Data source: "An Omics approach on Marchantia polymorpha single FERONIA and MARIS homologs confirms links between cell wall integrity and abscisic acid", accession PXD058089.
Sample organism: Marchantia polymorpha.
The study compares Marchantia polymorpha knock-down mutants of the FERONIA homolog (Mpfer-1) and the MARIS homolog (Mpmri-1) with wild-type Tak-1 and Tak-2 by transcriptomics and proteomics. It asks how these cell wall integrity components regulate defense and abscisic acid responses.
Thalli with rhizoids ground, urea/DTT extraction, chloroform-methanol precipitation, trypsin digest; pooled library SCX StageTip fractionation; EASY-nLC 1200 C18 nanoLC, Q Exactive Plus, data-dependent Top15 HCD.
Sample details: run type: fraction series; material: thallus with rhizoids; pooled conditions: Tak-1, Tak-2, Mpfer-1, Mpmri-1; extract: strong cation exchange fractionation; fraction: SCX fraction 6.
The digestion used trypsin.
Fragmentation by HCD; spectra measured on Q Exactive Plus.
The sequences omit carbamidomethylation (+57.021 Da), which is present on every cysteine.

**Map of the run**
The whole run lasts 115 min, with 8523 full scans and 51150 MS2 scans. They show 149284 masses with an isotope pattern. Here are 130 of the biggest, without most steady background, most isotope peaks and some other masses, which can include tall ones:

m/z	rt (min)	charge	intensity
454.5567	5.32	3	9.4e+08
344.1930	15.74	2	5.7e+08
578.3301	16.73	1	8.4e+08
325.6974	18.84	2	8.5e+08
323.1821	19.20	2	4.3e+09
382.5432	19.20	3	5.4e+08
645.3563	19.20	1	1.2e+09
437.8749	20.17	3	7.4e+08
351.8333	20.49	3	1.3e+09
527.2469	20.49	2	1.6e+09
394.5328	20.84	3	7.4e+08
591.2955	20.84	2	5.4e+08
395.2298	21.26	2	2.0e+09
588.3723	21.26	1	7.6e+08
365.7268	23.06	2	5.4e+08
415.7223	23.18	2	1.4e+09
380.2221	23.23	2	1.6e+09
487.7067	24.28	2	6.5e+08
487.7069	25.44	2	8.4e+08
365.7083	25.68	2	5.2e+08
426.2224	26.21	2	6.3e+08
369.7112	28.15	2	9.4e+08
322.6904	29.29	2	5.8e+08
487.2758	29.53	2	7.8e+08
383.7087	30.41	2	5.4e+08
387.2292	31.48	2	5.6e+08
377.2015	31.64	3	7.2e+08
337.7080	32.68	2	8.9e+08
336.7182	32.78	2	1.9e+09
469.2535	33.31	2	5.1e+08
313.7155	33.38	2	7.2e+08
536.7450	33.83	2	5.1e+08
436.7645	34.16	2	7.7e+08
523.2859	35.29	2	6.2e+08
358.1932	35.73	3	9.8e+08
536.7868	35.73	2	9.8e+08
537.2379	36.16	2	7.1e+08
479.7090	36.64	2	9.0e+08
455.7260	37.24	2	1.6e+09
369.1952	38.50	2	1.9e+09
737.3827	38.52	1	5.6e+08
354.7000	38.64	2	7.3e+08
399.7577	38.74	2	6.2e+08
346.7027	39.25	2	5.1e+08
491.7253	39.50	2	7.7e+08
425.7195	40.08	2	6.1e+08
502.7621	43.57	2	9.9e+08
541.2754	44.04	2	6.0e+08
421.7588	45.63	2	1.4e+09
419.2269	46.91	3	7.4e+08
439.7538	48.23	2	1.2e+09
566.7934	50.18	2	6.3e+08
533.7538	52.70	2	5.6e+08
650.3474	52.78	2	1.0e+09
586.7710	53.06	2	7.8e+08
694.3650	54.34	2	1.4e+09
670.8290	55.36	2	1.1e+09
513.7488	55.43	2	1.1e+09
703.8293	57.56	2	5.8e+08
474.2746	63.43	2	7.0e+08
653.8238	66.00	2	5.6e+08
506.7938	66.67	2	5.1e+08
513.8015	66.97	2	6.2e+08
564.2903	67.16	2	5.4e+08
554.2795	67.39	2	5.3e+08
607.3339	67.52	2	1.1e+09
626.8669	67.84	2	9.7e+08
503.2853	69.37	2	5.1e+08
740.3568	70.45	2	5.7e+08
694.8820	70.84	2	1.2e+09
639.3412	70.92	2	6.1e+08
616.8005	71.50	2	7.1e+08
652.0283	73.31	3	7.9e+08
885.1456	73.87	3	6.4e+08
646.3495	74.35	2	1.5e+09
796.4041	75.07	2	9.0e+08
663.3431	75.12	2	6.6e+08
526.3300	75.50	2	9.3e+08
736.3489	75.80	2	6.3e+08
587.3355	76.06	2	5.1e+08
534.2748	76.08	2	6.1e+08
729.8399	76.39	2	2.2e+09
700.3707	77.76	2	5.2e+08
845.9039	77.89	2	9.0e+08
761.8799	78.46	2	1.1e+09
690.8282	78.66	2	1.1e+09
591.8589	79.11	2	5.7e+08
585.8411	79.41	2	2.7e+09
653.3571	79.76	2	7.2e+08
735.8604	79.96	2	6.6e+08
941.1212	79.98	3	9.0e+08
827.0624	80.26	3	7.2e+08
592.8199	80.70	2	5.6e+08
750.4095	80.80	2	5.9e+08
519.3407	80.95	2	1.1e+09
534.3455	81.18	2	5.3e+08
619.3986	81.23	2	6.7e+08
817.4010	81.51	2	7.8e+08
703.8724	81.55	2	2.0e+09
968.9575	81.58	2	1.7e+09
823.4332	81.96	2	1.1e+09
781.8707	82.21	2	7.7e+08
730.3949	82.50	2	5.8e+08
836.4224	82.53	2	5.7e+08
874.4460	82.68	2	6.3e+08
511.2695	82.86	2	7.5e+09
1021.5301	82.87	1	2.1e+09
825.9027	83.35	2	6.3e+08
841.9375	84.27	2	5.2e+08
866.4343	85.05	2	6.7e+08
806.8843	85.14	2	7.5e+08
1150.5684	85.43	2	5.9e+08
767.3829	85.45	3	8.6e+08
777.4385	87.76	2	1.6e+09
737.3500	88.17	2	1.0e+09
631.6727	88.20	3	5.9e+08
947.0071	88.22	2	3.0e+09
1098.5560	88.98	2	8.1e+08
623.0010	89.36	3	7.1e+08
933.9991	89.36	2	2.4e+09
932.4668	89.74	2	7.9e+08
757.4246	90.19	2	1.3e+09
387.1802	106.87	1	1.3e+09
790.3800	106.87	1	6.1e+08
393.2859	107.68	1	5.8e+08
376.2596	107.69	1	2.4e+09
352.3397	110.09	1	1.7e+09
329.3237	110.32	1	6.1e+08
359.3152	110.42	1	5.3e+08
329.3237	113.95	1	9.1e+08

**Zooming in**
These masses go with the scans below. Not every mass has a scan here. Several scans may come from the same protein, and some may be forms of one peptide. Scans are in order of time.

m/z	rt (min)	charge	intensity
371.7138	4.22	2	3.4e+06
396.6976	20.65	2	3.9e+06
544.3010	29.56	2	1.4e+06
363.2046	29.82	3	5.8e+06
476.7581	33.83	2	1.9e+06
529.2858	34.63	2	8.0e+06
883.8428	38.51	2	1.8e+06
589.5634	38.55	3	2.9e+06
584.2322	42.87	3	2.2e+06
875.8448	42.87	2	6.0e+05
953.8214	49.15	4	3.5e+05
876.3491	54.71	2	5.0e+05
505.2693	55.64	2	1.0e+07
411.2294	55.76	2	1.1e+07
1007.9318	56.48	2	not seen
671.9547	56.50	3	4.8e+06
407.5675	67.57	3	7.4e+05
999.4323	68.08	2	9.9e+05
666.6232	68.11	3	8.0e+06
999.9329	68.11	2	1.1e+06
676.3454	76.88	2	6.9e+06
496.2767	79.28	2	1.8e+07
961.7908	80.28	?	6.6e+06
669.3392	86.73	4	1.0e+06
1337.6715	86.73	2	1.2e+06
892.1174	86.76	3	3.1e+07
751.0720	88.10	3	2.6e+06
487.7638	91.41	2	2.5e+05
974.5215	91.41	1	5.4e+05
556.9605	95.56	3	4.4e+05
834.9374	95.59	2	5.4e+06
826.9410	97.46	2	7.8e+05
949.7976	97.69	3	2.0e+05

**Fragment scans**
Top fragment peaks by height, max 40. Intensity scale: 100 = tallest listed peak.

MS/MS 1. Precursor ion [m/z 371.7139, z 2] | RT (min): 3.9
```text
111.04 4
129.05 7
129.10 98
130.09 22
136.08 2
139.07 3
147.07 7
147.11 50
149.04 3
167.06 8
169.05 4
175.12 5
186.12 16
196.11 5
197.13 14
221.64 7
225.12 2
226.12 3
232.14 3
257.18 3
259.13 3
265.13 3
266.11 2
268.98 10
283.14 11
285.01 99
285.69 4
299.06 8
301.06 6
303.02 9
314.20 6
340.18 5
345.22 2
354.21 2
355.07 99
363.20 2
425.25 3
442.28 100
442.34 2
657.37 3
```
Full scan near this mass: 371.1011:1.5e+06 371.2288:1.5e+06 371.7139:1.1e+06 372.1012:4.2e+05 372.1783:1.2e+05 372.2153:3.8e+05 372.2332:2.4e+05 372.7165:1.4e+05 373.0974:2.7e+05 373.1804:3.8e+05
Match: DGKPLGR - near certain
Protein: Thioredoxin domain-containing protein (Mp_3g22510, A0AAF6B3M6)
Marked peaks:
  442.28 y4
  283.14 b3-H2O
  221.64 y4 2+
  314.20 y6 2+
  175.12 y1
  285.69 y5 2+
  425.25 y4-NH3
  232.14 y2
  363.20 precursor-NH3 2+
  345.22 y3

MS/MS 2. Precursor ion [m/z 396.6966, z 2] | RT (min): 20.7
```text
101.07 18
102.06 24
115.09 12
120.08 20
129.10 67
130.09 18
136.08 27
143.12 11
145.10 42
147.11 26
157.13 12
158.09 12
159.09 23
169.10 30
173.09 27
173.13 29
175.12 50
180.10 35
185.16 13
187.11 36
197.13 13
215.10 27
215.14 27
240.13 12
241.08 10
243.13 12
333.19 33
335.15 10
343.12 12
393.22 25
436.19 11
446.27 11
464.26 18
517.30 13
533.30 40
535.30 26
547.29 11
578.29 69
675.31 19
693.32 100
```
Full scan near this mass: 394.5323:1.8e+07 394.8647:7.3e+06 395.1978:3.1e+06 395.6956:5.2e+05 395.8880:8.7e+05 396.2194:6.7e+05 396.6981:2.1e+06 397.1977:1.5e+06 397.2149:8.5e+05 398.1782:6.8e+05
Match: VDGSTWK - very likely
Protein: cysteine--tRNA ligase (AXG93_2015s1170, A0A176W2Y4)
Marked peaks:
  693.32 y6
  578.29 y5
  129.10 y1-H2O
  187.11 a2
  333.19 y2
  215.10 b2
  147.11 y1
  159.09 imm W
  675.31 y6-H2O
  130.09 y1-NH3

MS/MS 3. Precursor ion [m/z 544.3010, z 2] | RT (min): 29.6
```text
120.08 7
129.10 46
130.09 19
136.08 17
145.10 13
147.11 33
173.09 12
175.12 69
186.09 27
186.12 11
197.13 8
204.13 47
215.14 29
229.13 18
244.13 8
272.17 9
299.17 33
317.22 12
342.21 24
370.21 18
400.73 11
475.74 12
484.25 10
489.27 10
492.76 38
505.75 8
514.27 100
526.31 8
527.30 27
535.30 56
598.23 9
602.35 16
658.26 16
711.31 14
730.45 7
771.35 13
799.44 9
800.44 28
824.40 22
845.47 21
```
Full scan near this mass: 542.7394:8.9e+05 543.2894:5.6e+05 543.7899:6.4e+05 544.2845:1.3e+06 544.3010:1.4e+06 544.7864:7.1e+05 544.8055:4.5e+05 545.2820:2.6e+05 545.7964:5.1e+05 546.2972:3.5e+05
Match: EIDKLEAAAK - near certain
Protein: cysteine--tRNA ligase (AXG93_2015s1170, A0A176W2Y4)
Marked peaks:
  535.30 precursor-H2O 2+
  129.10 y1-H2O
  147.11 y1
  215.14 a2
  342.21 y4-H2O
  845.47 y8
  130.09 y1-NH3
  602.35 y6
  489.27 y5
  730.45 y7

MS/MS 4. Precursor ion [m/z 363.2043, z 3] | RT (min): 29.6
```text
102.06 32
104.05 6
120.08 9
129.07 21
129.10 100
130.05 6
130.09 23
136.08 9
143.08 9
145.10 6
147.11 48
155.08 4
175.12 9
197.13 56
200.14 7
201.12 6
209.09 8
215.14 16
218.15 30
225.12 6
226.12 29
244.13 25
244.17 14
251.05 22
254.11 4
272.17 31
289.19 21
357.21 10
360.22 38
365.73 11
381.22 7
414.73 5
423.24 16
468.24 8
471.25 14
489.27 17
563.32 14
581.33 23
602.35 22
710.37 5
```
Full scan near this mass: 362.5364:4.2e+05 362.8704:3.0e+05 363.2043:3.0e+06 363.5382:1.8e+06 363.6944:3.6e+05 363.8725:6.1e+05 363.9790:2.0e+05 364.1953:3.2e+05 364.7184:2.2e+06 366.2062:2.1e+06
Same neutral mass as scan 3, in a different charge state and at about the same time. Recurring here: that scan's y1, y5 and y6.
Match: EIDKLEAAAK - near certain
Protein: cysteine--tRNA ligase (AXG93_2015s1170, A0A176W2Y4)
Marked peaks:
  129.10 y1-H2O
  147.11 y1
  360.22 y4
  102.06 a1
  218.15 y2
  244.13 int DK
  581.33 b5-H2O
  130.09 y1-NH3
  602.35 y6
  289.19 y3
  489.27 y5
  215.14 a2
  423.24 y8 2+
  471.25 b9 2+
  365.73 y7 2+
  357.21 y7-NH3 2+
  143.08 int AA
  468.24 b4-H2O
  200.14 y2-H2O
  145.10 y3 2+
  225.12 b2-H2O
  201.12 y2-NH3
  414.73 y8-NH3 2+
  710.37 b6-H2O

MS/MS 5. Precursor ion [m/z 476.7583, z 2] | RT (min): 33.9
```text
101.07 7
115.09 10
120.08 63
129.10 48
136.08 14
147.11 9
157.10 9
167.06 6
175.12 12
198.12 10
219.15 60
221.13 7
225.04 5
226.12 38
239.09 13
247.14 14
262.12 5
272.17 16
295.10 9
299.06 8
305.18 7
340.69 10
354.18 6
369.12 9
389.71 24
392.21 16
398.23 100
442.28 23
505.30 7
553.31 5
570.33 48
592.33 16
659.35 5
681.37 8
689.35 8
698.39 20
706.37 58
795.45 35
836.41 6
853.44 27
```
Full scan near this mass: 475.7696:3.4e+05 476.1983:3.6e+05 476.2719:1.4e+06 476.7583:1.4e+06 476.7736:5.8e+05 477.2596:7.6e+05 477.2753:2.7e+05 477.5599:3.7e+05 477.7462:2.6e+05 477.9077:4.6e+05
Match: VFNSLSGTK - near certain
Protein: cysteine--tRNA ligase (AXG93_2015s1170, A0A176W2Y4)
Marked peaks:
  120.08 imm F
  219.15 a2
  706.37 y7
  129.10 y1-H2O
  853.44 y8
  592.33 y6
  392.21 y4
  247.14 b2
  147.11 y1
  689.35 y7-NH3
  305.18 y3
  505.30 y5
  836.41 y8-NH3

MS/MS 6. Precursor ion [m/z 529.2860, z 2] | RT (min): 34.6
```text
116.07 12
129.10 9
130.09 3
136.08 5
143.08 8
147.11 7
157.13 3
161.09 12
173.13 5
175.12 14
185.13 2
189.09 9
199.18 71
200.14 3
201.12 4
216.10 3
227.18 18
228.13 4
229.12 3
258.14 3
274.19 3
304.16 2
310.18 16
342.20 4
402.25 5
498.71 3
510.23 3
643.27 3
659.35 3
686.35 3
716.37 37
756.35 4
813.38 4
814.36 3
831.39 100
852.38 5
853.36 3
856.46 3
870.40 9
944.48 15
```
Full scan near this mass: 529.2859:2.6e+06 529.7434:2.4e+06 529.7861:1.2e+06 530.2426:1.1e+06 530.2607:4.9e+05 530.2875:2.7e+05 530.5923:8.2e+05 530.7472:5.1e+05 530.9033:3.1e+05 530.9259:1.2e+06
Match: LLDGEQQVR - near certain
Protein: cysteine--tRNA ligase (AXG93_2015s1170, A0A176W2Y4)
Marked peaks:
  831.39 y7
  199.18 a2
  716.37 y6
  227.18 b2
  944.48 y8
  175.12 y1
  402.25 y3
  813.38 y7-H2O
  201.12 int LD-CO
  342.20 b3
  228.13 int QV
  814.36 y7-NH3
  274.19 y2
  659.35 y5
  200.14 int QV-CO
  229.12 int LD

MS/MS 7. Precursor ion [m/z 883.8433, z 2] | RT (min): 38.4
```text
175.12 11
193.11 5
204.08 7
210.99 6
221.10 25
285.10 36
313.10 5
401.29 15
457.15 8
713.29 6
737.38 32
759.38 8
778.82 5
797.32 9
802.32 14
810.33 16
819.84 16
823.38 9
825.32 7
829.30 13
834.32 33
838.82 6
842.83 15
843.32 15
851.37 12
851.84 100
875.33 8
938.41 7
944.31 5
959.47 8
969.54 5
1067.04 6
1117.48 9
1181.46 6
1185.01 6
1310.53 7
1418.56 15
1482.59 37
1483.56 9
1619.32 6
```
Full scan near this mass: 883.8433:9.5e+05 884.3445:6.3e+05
Match: M(+15.99)HGDENEDCM(+15.99)DLLR - near certain
Protein: Thioredoxin domain-containing protein (Mp_3g22510, A0AAF6B3M6)
Marked peaks:
  851.84 precursor-CH4SO 2+
  1482.59 y12
  285.10 b2
  221.10 b2-CH4SO
  810.33 y13 2+
  401.29 y3
  175.12 y1
  823.38 y6
  457.15 b4
  875.33 precursor-NH3 2+
  938.41 y7
  1310.53 y10
  713.29 y11 2+
  944.31 b8

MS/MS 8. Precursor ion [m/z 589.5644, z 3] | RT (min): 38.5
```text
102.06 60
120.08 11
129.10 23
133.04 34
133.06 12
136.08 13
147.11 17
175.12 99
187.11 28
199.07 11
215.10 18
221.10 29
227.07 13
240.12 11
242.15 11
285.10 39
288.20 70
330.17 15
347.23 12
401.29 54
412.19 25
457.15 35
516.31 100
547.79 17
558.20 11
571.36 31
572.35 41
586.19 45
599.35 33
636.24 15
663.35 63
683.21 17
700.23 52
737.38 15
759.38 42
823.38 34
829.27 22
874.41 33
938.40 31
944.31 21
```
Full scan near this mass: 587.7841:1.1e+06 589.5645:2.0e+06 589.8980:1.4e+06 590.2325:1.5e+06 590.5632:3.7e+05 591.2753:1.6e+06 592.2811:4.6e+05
The same neutral mass as scan 7, at another charge and at about the same time. Shared peaks include scan 7's b2, b4, b8, y1, y3, y6 and y7.
Match: M(+15.99)HGDENEDCM(+15.99)DLLR - near certain
Protein: Thioredoxin domain-containing protein (Mp_3g22510, A0AAF6B3M6)
Marked peaks:
  516.31 y4
  175.12 y1
  288.20 y2
  663.35 y5
  102.06 imm E
  401.29 y3
  700.23 b6
  586.19 b5
  759.38 y6-CH4SO
  285.10 b2
  457.15 b4
  133.04 imm C(cam)
  823.38 y6
  599.35 y5-CH4SO
  874.41 y7-CH4SO
  938.40 y7
  221.10 b2-CH4SO
  412.19 y6 2+
  829.27 b7
  944.31 b8
  683.21 b6-NH3
  636.24 b6-CH4SO
  558.20 a5

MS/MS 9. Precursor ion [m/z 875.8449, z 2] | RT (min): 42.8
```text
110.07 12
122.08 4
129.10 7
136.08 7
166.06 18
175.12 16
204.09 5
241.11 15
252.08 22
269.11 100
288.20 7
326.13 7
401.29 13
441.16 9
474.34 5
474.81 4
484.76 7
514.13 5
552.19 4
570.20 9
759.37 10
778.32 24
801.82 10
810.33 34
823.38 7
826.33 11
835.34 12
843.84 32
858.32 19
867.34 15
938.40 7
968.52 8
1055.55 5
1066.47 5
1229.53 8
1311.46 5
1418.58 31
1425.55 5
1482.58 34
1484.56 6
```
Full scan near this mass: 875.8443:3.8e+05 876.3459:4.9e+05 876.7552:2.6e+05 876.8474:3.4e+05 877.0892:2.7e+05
Relative to scan 8, the neutral mass is about 16.00 Da lighter. The peaks in common include that scan's y1, y2, y3, y6 and y7. Shifted by that mass: scan 8's b2 to 269.11, b4 to 441.16, b5 to 570.20.
Match: MHGDENEDCM(+15.99)DLLR - near certain
Protein: Thioredoxin domain-containing protein (Mp_3g22510, A0AAF6B3M6)
Marked peaks:
  269.11 b2
  1482.58 y12
  810.33 y13 2+
  843.84 precursor-CH4SO 2+
  1418.58 y12-CH4SO
  778.32 y13-CH4SO 2+
  175.12 y1
  241.11 a2
  867.34 precursor-NH3 2+
  401.29 y3
  110.07 imm H
  801.82 y13-NH3 2+
  570.20 b5
  441.16 b4
  823.38 y6
  288.20 y2
  938.40 y7
  326.13 b3
  1425.55 y11
  552.19 b5-H2O

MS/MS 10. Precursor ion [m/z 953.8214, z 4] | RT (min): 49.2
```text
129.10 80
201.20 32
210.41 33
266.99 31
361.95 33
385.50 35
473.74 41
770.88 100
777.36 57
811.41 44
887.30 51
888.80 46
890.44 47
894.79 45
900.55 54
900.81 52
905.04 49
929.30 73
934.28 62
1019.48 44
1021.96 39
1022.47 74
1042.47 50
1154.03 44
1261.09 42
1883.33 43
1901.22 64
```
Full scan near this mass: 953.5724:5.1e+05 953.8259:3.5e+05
Match: no confident match

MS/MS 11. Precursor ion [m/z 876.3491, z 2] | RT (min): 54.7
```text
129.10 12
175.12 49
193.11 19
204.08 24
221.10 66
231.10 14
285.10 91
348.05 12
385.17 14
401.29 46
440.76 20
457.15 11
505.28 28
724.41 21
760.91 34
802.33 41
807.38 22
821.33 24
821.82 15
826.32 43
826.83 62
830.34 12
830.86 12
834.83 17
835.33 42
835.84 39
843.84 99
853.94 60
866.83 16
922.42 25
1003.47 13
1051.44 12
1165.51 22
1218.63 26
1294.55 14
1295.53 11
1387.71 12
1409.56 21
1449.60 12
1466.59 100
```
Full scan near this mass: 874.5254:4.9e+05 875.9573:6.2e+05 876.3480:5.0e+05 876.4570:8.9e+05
Match: M(+15.99)HGDENEDCMDLLR with an M+1 precursor - near certain
Protein: Thioredoxin domain-containing protein (Mp_3g22510, A0AAF6B3M6)
Marked peaks:
  1466.59 y12
  843.84 precursor-CH4SO 2+
  285.10 b2
  221.10 b2-CH4SO
  175.12 y1
  401.29 y3
  802.33 y13 2+
  922.42 y7
  807.38 y6
  1165.51 y9
  1409.56 y11
  866.83 precursor-H2O 2+
  1294.55 y10
  1051.44 y8
  457.15 b4

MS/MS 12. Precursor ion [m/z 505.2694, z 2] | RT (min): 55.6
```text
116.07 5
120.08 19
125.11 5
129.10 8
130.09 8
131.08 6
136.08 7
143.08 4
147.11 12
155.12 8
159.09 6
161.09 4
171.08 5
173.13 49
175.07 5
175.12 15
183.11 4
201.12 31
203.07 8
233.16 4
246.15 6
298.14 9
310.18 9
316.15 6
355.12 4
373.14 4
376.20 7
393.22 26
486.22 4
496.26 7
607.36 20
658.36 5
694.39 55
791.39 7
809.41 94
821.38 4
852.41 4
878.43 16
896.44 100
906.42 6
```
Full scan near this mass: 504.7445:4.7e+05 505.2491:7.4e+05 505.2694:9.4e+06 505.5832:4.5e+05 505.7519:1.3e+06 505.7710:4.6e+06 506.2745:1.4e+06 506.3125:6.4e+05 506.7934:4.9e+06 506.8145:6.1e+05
Match: LSDSTIFAR - near certain
Protein: Thioredoxin domain-containing protein (Mp_3g22510, A0AAF6B3M6)
Marked peaks:
  896.44 y8
  809.41 y7
  694.39 y6
  173.13 a2
  201.12 b2
  393.22 y3
  607.36 y5
  120.08 imm F
  878.43 y8-H2O
  175.12 y1
  298.14 b3-H2O
  203.07 int SD
  376.20 y3-NH3
  496.26 precursor-H2O 2+
  246.15 y2
  316.15 b3
  175.07 int SD-CO
  486.22 b5-H2O
  183.11 b2-H2O

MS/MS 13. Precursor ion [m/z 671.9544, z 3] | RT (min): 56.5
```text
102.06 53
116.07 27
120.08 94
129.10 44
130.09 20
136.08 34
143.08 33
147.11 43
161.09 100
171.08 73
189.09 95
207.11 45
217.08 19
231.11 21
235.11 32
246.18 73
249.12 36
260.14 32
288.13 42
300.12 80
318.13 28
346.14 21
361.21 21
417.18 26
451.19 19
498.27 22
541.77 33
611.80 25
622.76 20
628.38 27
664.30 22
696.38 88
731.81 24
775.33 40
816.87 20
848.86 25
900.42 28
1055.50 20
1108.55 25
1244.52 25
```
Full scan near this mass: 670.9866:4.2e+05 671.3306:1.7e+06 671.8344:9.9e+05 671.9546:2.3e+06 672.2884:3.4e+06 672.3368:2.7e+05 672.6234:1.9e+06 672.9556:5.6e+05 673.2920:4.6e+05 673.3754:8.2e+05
Match: TSEFSAFDNDGM(+15.99)PTHDVK - near certain
Protein: cysteine--tRNA ligase (AXG93_2015s1170, A0A176W2Y4)
Marked peaks:
  161.09 a2
  189.09 b2
  120.08 imm F
  300.12 b3-H2O
  246.18 y2
  171.08 b2-H2O
  102.06 imm E
  207.11 int FS-CO
  129.10 y1-H2O
  147.11 y1
  775.33 y14 2+
  235.11 int FS
  900.42 y8
  318.13 b3
  848.86 y15 2+
  1244.52 y11
  731.81 y13 2+
  498.27 y4
  346.14 int M(+15.99)PT
  361.21 y3
  622.76 y11 2+
  816.87 y15-CH4SO 2+
  130.09 y1-NH3
  451.19 int PTHD

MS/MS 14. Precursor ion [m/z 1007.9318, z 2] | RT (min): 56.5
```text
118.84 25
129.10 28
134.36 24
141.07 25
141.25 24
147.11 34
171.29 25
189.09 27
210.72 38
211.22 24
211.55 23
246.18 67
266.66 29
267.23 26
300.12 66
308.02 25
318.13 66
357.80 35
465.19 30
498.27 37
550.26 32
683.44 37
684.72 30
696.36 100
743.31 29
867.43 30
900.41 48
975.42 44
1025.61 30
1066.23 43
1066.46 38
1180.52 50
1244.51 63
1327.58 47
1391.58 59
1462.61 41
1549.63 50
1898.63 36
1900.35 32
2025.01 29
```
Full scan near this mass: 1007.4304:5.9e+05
Match: TSEFSAFDNDGM(+15.99)PTHDVK with an M+1 precursor - near certain
Protein: cysteine--tRNA ligase (AXG93_2015s1170, A0A176W2Y4)
Marked peaks:
  696.36 y6
  246.18 y2
  318.13 b3
  300.12 b3-H2O
  1244.51 y11
  1391.58 y12
  1180.52 y11-CH4SO
  1549.63 y14
  900.41 y8
  1327.58 y12-CH4SO
  975.42 precursor-CH4SO 2+
  1462.61 y13
  498.27 y4
  147.11 y1
  465.19 b4
  129.10 y1-H2O
  189.09 b2

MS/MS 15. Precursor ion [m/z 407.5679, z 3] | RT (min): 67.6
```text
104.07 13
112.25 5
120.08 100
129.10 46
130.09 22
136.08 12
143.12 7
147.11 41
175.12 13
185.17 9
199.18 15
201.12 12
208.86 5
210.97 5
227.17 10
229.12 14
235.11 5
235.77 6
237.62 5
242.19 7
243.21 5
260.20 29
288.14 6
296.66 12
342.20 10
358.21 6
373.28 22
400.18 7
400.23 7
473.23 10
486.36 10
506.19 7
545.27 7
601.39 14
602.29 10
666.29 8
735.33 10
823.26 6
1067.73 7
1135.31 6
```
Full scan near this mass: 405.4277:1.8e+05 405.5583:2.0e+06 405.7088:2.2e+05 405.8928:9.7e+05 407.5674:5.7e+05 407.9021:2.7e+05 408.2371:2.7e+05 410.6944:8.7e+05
Match: TKQDFDILLK - near certain
Protein: Thioredoxin domain-containing protein (Mp_3g22510, A0AAF6B3M6)
Marked peaks:
  120.08 imm F
  129.10 y1-H2O
  147.11 y1
  260.20 y2
  373.28 y3
  130.09 y1-NH3
  199.18 int IL-CO
  601.39 y5
  229.12 int DI
  201.12 int DI-CO
  227.17 int IL
  473.23 b4
  735.33 b6
  602.29 b5-H2O
  342.20 int DIL
  486.36 y4
  506.19 int QDFD
  242.19 y2-H2O
  358.21 b3

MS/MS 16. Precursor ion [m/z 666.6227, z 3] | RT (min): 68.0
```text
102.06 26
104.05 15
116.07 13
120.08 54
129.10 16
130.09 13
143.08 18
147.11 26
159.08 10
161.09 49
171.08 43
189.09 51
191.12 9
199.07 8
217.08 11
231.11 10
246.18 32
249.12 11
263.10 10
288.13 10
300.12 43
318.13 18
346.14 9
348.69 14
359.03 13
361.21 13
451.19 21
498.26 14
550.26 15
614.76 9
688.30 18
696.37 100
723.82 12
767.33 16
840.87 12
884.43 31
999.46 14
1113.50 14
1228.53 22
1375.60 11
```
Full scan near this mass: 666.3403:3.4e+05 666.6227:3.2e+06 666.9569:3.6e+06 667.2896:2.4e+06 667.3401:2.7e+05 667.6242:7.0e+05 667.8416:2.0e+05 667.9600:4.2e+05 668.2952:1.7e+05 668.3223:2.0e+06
Relative to scan 13, the neutral mass is about 16.00 Da lighter. The peaks in common include scan 13's b2, b3, y1, y2, y3 and y4. Shifted by that mass, divided by the ion's charge: scan 13's y8 to 884.43, y11 to 1228.53, y11 2+ to 614.76, y13 2+ to 723.82, y14 2+ to 767.33.
Match: TSEFSAFDNDGMPTHDVK - near certain
Protein: cysteine--tRNA ligase (AXG93_2015s1170, A0A176W2Y4)
Marked peaks:
  696.37 y6
  120.08 imm F
  189.09 b2
  161.09 a2
  171.08 b2-H2O
  300.12 b3-H2O
  246.18 y2
  884.43 y8
  102.06 imm E
  147.11 y1
  1228.53 y11
  451.19 int PTHD
  318.13 b3
  688.30 y12 2+
  129.10 y1-H2O
  767.33 y14 2+
  550.26 int PTHDV
  104.05 imm M
  348.69 y6 2+
  498.26 y4
  1113.50 y10
  999.46 y9
  361.21 y3
  130.09 y1-NH3
  723.82 y13 2+
  840.87 y15 2+
  217.08 int SE
  1375.60 y12
  263.10 int FD
  159.08 int SA
  614.76 y11 2+
  199.07 int SE-H2O

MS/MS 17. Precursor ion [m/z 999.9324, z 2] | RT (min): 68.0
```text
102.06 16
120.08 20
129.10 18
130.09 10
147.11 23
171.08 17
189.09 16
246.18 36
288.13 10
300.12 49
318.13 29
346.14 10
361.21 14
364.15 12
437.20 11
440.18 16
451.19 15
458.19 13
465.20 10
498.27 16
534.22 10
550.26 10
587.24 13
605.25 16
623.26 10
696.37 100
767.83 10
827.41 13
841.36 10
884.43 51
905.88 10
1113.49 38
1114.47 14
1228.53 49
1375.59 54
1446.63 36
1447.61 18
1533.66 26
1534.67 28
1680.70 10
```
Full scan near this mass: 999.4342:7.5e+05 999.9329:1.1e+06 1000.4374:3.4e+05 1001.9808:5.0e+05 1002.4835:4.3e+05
Match: TSEFSAFDNDGMPTHDVK with an M+1 precursor - near certain
Protein: cysteine--tRNA ligase (AXG93_2015s1170, A0A176W2Y4)
Marked peaks:
  696.37 y6
  1375.59 y12
  884.43 y8
  300.12 b3-H2O
  1228.53 y11
  1113.49 y10
  1446.63 y13
  246.18 y2
  318.13 b3
  1534.67 y14 isotope
  1533.66 y14
  147.11 y1
  120.08 imm F
  129.10 y1-H2O
  171.08 b2-H2O
  605.25 b6-H2O
  102.06 imm E
  189.09 b2
  498.27 y4
  451.19 int PTHD
  361.21 y3
  827.41 y7
  364.15 int SEF
  437.20 a4
  550.26 int PTHDV
  465.20 b4
  130.09 y1-NH3
  346.14 int SEF-H2O
  623.26 b6
  534.22 b5-H2O

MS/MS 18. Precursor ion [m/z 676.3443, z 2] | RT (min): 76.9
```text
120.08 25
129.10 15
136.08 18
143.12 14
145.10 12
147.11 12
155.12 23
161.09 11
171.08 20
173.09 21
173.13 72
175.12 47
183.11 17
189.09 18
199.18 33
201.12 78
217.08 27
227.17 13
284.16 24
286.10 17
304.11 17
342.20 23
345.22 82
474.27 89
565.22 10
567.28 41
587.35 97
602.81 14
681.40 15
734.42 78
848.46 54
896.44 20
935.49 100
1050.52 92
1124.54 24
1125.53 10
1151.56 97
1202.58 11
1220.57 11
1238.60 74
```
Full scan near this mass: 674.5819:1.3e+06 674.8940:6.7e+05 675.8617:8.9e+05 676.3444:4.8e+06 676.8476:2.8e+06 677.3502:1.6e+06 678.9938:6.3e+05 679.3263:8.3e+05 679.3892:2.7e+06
Match: LSTDSNFIEGLR - near certain
Protein: cysteine--tRNA ligase (AXG93_2015s1170, A0A176W2Y4)
Marked peaks:
  935.49 y8
  1151.56 y10
  587.35 y5
  1050.52 y9
  474.27 y4
  345.22 y3
  734.42 y6
  201.12 b2
  1238.60 y11
  173.13 a2
  848.46 y7
  175.12 y1
  567.28 y10-H2O 2+
  217.08 int TD
  120.08 imm F
  284.16 b3-H2O
  171.08 int ST-H2O
  189.09 int ST
  286.10 int STD-H2O
  304.11 int STD
  183.11 b2-H2O
  161.09 int ST-CO

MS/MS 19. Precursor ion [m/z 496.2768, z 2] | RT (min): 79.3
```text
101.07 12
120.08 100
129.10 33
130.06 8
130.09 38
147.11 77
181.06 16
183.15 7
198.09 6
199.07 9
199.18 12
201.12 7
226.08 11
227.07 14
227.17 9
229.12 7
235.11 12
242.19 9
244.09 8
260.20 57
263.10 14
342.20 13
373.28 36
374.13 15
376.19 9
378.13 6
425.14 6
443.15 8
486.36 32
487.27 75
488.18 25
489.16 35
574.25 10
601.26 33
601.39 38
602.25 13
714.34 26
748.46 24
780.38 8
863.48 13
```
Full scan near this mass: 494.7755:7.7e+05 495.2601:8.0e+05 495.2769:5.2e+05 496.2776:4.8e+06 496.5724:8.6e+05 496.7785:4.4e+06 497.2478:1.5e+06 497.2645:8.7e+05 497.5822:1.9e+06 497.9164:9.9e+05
Relative to scan 15, the neutral mass is about 229.14 Da lighter. Shared peaks include scan 15's y1, y2, y3, y4 and y5. Shifted by that mass: scan 15's b4 to 244.09 (b2 here).
Match: QDFDILLK - near certain
Protein: Thioredoxin domain-containing protein (Mp_3g22510, A0AAF6B3M6)
Marked peaks:
  120.08 imm F
  147.11 y1
  487.27 precursor-H2O 2+
  260.20 y2
  601.39 y5
  130.09 y1-NH3
  373.28 y3
  489.16 b4-NH3
  601.26 b5-H2O
  129.10 y1-H2O
  486.36 y4
  714.34 b6-H2O
  488.18 b4-H2O
  748.46 y6
  374.13 b3-NH3
  263.10 int DF
  227.07 b2-NH3
  602.25 b5-NH3
  342.20 int DIL
  863.48 y7
  199.18 int IL-CO
  235.11 int DF-CO
  101.07 a1
  226.08 b2-H2O
  242.19 y2-H2O
  227.17 int IL
  376.19 int FDI
  244.09 b2
  229.12 int DI
  201.12 int DI-CO
  378.13 int DFD

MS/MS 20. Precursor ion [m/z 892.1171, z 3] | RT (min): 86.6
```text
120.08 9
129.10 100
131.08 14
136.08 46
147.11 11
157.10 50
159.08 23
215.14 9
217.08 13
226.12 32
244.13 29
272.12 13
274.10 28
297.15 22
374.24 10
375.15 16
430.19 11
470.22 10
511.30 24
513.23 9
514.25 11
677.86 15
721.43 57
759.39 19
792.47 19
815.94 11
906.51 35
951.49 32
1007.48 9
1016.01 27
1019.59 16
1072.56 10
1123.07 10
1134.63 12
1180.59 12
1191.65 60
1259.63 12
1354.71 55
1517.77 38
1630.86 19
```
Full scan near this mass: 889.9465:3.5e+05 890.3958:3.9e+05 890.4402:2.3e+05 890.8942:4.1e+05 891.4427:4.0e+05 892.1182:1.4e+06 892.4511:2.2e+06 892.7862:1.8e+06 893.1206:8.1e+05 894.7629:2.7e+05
Match: GVSADTLEGDVLYYGDINAPIHQVK - near certain
Protein: Thioredoxin domain-containing protein (Mp_3g22510, A0AAF6B3M6)
Marked peaks:
  129.10 a2
  1191.65 y11
  721.43 y6
  1354.71 y12
  157.10 b2
  136.08 imm Y
  1517.77 y13
  906.51 y8
  226.12 b3-H2O
  951.49 y17 2+
  244.13 b3
  274.10 int SAD
  1016.01 y18 2+
  511.30 y4
  159.08 int SA
  297.15 b4-H2O
  792.47 y7
  759.39 y13 2+
  1630.86 y14
  1019.59 y9
  375.15 int SADT
  677.86 y12 2+
  131.08 int SA-CO
  272.12 int GDV
  217.08 int DT
  1180.59 y21 2+
  1259.63 y23 2+
  815.94 y14 2+
  430.19 b5
  147.11 y1
  1072.56 y19 2+
  1123.07 y20 2+
  374.24 y3
  215.14 int TL
  513.23 b6-H2O

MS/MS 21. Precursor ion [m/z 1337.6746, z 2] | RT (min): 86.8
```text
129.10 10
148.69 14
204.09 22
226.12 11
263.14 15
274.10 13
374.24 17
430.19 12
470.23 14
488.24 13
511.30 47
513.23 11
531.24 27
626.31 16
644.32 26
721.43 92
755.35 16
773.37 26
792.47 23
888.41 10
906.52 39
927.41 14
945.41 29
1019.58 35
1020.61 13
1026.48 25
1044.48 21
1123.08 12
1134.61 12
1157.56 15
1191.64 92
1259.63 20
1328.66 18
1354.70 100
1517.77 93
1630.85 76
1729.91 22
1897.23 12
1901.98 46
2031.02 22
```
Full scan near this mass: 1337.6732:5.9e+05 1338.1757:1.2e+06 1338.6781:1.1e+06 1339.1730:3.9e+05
The same neutral mass as scan 20, at another charge and at about the same time. The peaks in common include that scan's y8, y9, y11, y12, y13, y14, y20 2+ and y23 2+.
Match: GVSADTLEGDVLYYGDINAPIHQVK - near certain
Protein: Thioredoxin domain-containing protein (Mp_3g22510, A0AAF6B3M6)
Marked peaks:
  1354.70 y12
  1517.77 y13
  1191.64 y11
  721.43 y6
  1630.85 y14
  511.30 y4
  1901.98 y17
  906.52 y8
  1019.58 y9
  945.41 b10
  531.24 b6
  644.32 b7
  773.37 b8
  1026.48 b11-H2O
  792.47 y7
  1729.91 y15
  2031.02 y18
  1044.48 b11
  1259.63 y23 2+
  1328.66 precursor-H2O 2+
  374.24 y3
  626.31 b7-H2O
  755.35 b8-H2O
  1157.56 b12
  927.41 b10-H2O
  274.10 int SAD
  1134.61 y10
  430.19 b5
  1123.08 y20 2+
  513.23 b6-H2O
  226.12 b3-H2O
  129.10 a2

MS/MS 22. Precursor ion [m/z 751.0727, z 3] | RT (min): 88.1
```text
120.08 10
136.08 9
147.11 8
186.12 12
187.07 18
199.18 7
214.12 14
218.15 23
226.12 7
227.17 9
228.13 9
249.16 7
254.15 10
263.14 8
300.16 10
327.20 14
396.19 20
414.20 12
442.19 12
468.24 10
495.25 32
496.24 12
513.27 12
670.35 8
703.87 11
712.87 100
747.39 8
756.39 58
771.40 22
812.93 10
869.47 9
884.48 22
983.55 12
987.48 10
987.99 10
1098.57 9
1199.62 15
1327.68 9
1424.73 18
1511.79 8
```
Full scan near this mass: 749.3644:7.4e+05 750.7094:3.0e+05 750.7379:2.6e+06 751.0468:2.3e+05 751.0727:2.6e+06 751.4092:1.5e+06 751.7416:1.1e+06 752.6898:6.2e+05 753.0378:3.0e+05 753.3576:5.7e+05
Match: EGINVLLSPGATDVLTSHLDAK with an M+1 precursor - near certain
Protein: cysteine--tRNA ligase (AXG93_2015s1170, A0A176W2Y4)
Marked peaks:
  712.87 y14 2+
  756.39 y15 2+
  495.25 b5-H2O
  218.15 y2
  771.40 y7
  884.48 y8
  396.19 b4-H2O
  1424.73 y14
  187.07 b2
  1199.62 y11
  327.20 int INV
  214.12 int NV
  496.24 b5-NH3
  513.27 b5
  442.19 int PGATD
  983.55 y9
  186.12 int NV-CO
  414.20 b4
  703.87 y14-H2O 2+
  812.93 y16 2+
  300.16 b3
  228.13 int IN
  869.47 y17 2+
  1327.68 y13
  1098.57 y10
  227.17 int LL
  747.39 y15-H2O 2+
  670.35 y6
  147.11 y1
  226.12 int PGA
  199.18 int LL-CO

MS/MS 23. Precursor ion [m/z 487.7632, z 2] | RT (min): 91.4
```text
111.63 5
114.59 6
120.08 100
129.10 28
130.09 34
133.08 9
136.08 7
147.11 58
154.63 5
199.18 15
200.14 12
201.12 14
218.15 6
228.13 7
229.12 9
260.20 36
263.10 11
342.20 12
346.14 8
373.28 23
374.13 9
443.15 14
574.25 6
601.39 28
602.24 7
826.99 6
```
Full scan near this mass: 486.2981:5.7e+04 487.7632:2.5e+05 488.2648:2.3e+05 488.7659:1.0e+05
Against scan 19, the neutral mass is about 17.03 Da lighter. Recurring here: scan 19's y1, y2, y3 and y5.
Match: (-17.03)-QDFDILLK - very likely
Protein: Thioredoxin domain-containing protein (Mp_3g22510, A0AAF6B3M6)
Marked peaks:
  120.08 imm F
  147.11 y1
  260.20 y2
  130.09 y1-NH3
  129.10 y1-H2O
  601.39 y5
  373.28 y3
  201.12 int DI-CO
  342.20 int DIL
  263.10 int DF
  229.12 int DI
  374.13 b3
  346.14 a3
  602.24 b5
  574.25 a5

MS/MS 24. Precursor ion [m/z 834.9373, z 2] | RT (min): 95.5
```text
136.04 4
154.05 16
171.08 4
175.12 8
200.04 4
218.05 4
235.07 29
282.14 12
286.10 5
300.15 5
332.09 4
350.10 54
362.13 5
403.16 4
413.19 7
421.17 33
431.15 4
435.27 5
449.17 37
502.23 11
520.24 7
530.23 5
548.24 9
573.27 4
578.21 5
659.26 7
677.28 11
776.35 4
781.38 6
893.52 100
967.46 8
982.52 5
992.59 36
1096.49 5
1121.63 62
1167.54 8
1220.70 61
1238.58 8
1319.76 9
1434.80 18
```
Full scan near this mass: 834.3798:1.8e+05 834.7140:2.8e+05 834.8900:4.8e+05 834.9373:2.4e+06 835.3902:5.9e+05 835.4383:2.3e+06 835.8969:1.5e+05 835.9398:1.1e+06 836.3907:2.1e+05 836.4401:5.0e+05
Match: SM(+15.99)DVVEVPTFLFIR - near certain
Protein: Thioredoxin domain-containing protein (Mp_3g22510, A0AAF6B3M6)
Marked peaks:
  893.52 y7
  1121.63 y9
  1220.70 y10
  350.10 b3
  449.17 b4
  992.59 y8
  421.17 a4
  235.07 b2
  1434.80 y12
  677.28 b6
  548.24 b5
  1319.76 y11
  175.12 y1
  520.24 a5
  659.26 b6-H2O
  286.10 b3-CH4SO
  530.23 b5-H2O
  362.13 int M(+15.99)DV
  435.27 y3
  776.35 b7
  332.09 b3-H2O
  431.15 b4-H2O
  171.08 b2-CH4SO

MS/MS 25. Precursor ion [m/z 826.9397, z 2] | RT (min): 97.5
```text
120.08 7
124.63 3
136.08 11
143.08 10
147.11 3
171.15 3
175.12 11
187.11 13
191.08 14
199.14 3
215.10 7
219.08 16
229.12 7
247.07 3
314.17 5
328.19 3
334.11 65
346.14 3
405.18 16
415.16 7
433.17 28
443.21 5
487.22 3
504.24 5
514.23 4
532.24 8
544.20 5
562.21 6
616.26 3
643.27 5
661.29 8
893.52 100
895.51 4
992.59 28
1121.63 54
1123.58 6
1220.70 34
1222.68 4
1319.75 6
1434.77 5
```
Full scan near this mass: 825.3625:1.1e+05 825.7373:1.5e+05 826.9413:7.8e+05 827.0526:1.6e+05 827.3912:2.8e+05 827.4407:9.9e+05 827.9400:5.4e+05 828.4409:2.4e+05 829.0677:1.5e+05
Compared with scan 24, this peptide measures about 16.00 Da lighter. Shared peaks include scan 24's y1, y7, y8, y9 and y10. Shifted by that mass: scan 24's b2 to 219.08, b3 to 334.11, b4 to 433.17, b5 to 532.24, b6 to 661.29.
Match: SMDVVEVPTFLFIR - near certain
Protein: Thioredoxin domain-containing protein (Mp_3g22510, A0AAF6B3M6)
Marked peaks:
  893.52 y7
  334.11 b3
  1121.63 y9
  1220.70 y10
  992.59 y8
  433.17 b4
  219.08 b2
  405.18 a4
  191.08 a2
  187.11 int DV-CO
  175.12 y1
  661.29 b6
  532.24 b5
  415.16 b4-H2O
  120.08 imm F
  215.10 int DV
  229.12 int VE
  643.27 b6-H2O
  314.17 int DVV
  443.21 int DVVE
  504.24 a5
  514.23 b5-H2O
  199.14 int VV
  247.07 int MD
  328.19 int VVE
  171.15 int VV-CO
  346.14 int MDV

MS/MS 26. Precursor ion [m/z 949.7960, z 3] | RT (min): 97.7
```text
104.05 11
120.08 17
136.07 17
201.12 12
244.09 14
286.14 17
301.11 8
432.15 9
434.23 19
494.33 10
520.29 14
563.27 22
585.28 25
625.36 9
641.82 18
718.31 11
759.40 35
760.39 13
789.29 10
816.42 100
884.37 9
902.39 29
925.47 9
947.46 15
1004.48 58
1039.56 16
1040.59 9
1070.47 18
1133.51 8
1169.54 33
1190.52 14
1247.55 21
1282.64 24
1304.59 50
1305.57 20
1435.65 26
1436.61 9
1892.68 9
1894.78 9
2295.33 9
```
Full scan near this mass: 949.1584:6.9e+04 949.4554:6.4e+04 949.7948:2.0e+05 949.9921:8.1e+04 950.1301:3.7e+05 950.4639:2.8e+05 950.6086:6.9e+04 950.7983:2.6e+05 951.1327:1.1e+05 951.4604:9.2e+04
Match: DLGMNEELPAVLLM(+15.99)GGGEGMGPVESTAR with an M+1 precursor - very likely
Protein: monogalactosyldiacylglycerol synthase (AXG93_3217s1070, A0A176VXL3)
Marked peaks:
  816.42 y8
  1004.48 y10
  1304.59 y14
  759.40 y7
  1169.54 b11
  902.39 b8
  563.27 y5
  1247.55 y13
  434.23 y4
  1070.47 b10
  286.14 b3
  947.46 y9
  244.09 int NE
  201.12 a2
  104.05 imm M
  494.33 int PAVLL
  884.37 b8-H2O
  432.15 int GMNE
  301.11 int GGGE
  1133.51 y11

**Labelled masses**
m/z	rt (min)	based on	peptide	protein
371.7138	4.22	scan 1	DGKPLGR	Thioredoxin domain-containing protein (A0AAF6B3M6)
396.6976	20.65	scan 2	VDGSTWK	cysteine--tRNA ligase (A0A176W2Y4)
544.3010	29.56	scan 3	EIDKLEAAAK	cysteine--tRNA ligase (A0A176W2Y4)
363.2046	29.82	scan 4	EIDKLEAAAK	cysteine--tRNA ligase (A0A176W2Y4)
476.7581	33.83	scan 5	VFNSLSGTK	cysteine--tRNA ligase (A0A176W2Y4)
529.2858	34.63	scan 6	LLDGEQQVR	cysteine--tRNA ligase (A0A176W2Y4)
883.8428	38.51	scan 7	M(+15.99)HGDENEDCM(+15.99)DLLR	Thioredoxin domain-containing protein (A0AAF6B3M6)
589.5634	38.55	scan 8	M(+15.99)HGDENEDCM(+15.99)DLLR	Thioredoxin domain-containing protein (A0AAF6B3M6)
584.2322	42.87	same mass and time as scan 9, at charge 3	MHGDENEDCM(+15.99)DLLR	Thioredoxin domain-containing protein (A0AAF6B3M6)
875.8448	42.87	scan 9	MHGDENEDCM(+15.99)DLLR	Thioredoxin domain-containing protein (A0AAF6B3M6)
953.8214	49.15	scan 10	unassigned	-
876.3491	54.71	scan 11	M(+15.99)HGDENEDCMDLLR with an M+1 precursor	Thioredoxin domain-containing protein (A0AAF6B3M6)
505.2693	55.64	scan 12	LSDSTIFAR	Thioredoxin domain-containing protein (A0AAF6B3M6)
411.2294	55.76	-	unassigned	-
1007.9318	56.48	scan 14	TSEFSAFDNDGM(+15.99)PTHDVK with an M+1 precursor	cysteine--tRNA ligase (A0A176W2Y4)
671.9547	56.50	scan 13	TSEFSAFDNDGM(+15.99)PTHDVK	cysteine--tRNA ligase (A0A176W2Y4)
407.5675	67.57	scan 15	TKQDFDILLK	Thioredoxin domain-containing protein (A0AAF6B3M6)
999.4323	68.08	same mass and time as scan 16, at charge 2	TSEFSAFDNDGMPTHDVK	cysteine--tRNA ligase (A0A176W2Y4)
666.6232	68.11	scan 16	TSEFSAFDNDGMPTHDVK	cysteine--tRNA ligase (A0A176W2Y4)
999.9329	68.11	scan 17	TSEFSAFDNDGMPTHDVK with an M+1 precursor	cysteine--tRNA ligase (A0A176W2Y4)
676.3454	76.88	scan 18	LSTDSNFIEGLR	cysteine--tRNA ligase (A0A176W2Y4)
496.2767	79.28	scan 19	QDFDILLK	Thioredoxin domain-containing protein (A0AAF6B3M6)
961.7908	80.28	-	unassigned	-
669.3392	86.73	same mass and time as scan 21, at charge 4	GVSADTLEGDVLYYGDINAPIHQVK	Thioredoxin domain-containing protein (A0AAF6B3M6)
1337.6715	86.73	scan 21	GVSADTLEGDVLYYGDINAPIHQVK	Thioredoxin domain-containing protein (A0AAF6B3M6)
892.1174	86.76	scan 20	GVSADTLEGDVLYYGDINAPIHQVK	Thioredoxin domain-containing protein (A0AAF6B3M6)
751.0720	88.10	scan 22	EGINVLLSPGATDVLTSHLDAK with an M+1 precursor	cysteine--tRNA ligase (A0A176W2Y4)
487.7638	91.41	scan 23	(-17.03)-QDFDILLK	Thioredoxin domain-containing protein (A0AAF6B3M6)
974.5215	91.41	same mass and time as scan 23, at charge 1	(-17.03)-QDFDILLK	Thioredoxin domain-containing protein (A0AAF6B3M6)
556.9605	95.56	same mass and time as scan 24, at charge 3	SM(+15.99)DVVEVPTFLFIR	Thioredoxin domain-containing protein (A0AAF6B3M6)
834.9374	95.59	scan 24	SM(+15.99)DVVEVPTFLFIR	Thioredoxin domain-containing protein (A0AAF6B3M6)
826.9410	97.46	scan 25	SMDVVEVPTFLFIR	Thioredoxin domain-containing protein (A0AAF6B3M6)
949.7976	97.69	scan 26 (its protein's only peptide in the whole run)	DLGMNEELPAVLLM(+15.99)GGGEGMGPVESTAR with an M+1 precursor	monogalactosyldiacylglycerol synthase (A0A176VXL3) (rests on one peptide)

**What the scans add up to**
- Scans 1, 7, 8, 9, 11, 12, 15, 19, 20, 21, 23, 24 and 25: 7 peptides of Thioredoxin domain-containing protein (Mp_3g22510, A0AAF6B3M6). These scans cover residues 195-229 and 264-307 of its 330 residues.
- Scans 2, 3, 4, 5, 6, 13, 14, 16, 17, 18 and 22: 7 peptides of cysteine--tRNA ligase (AXG93_2015s1170, A0A176W2Y4). These scans cover residues 168-176, 337-358, 643-651, 784-790, 826-835, 845-862 and 892-903 of its 919 residues.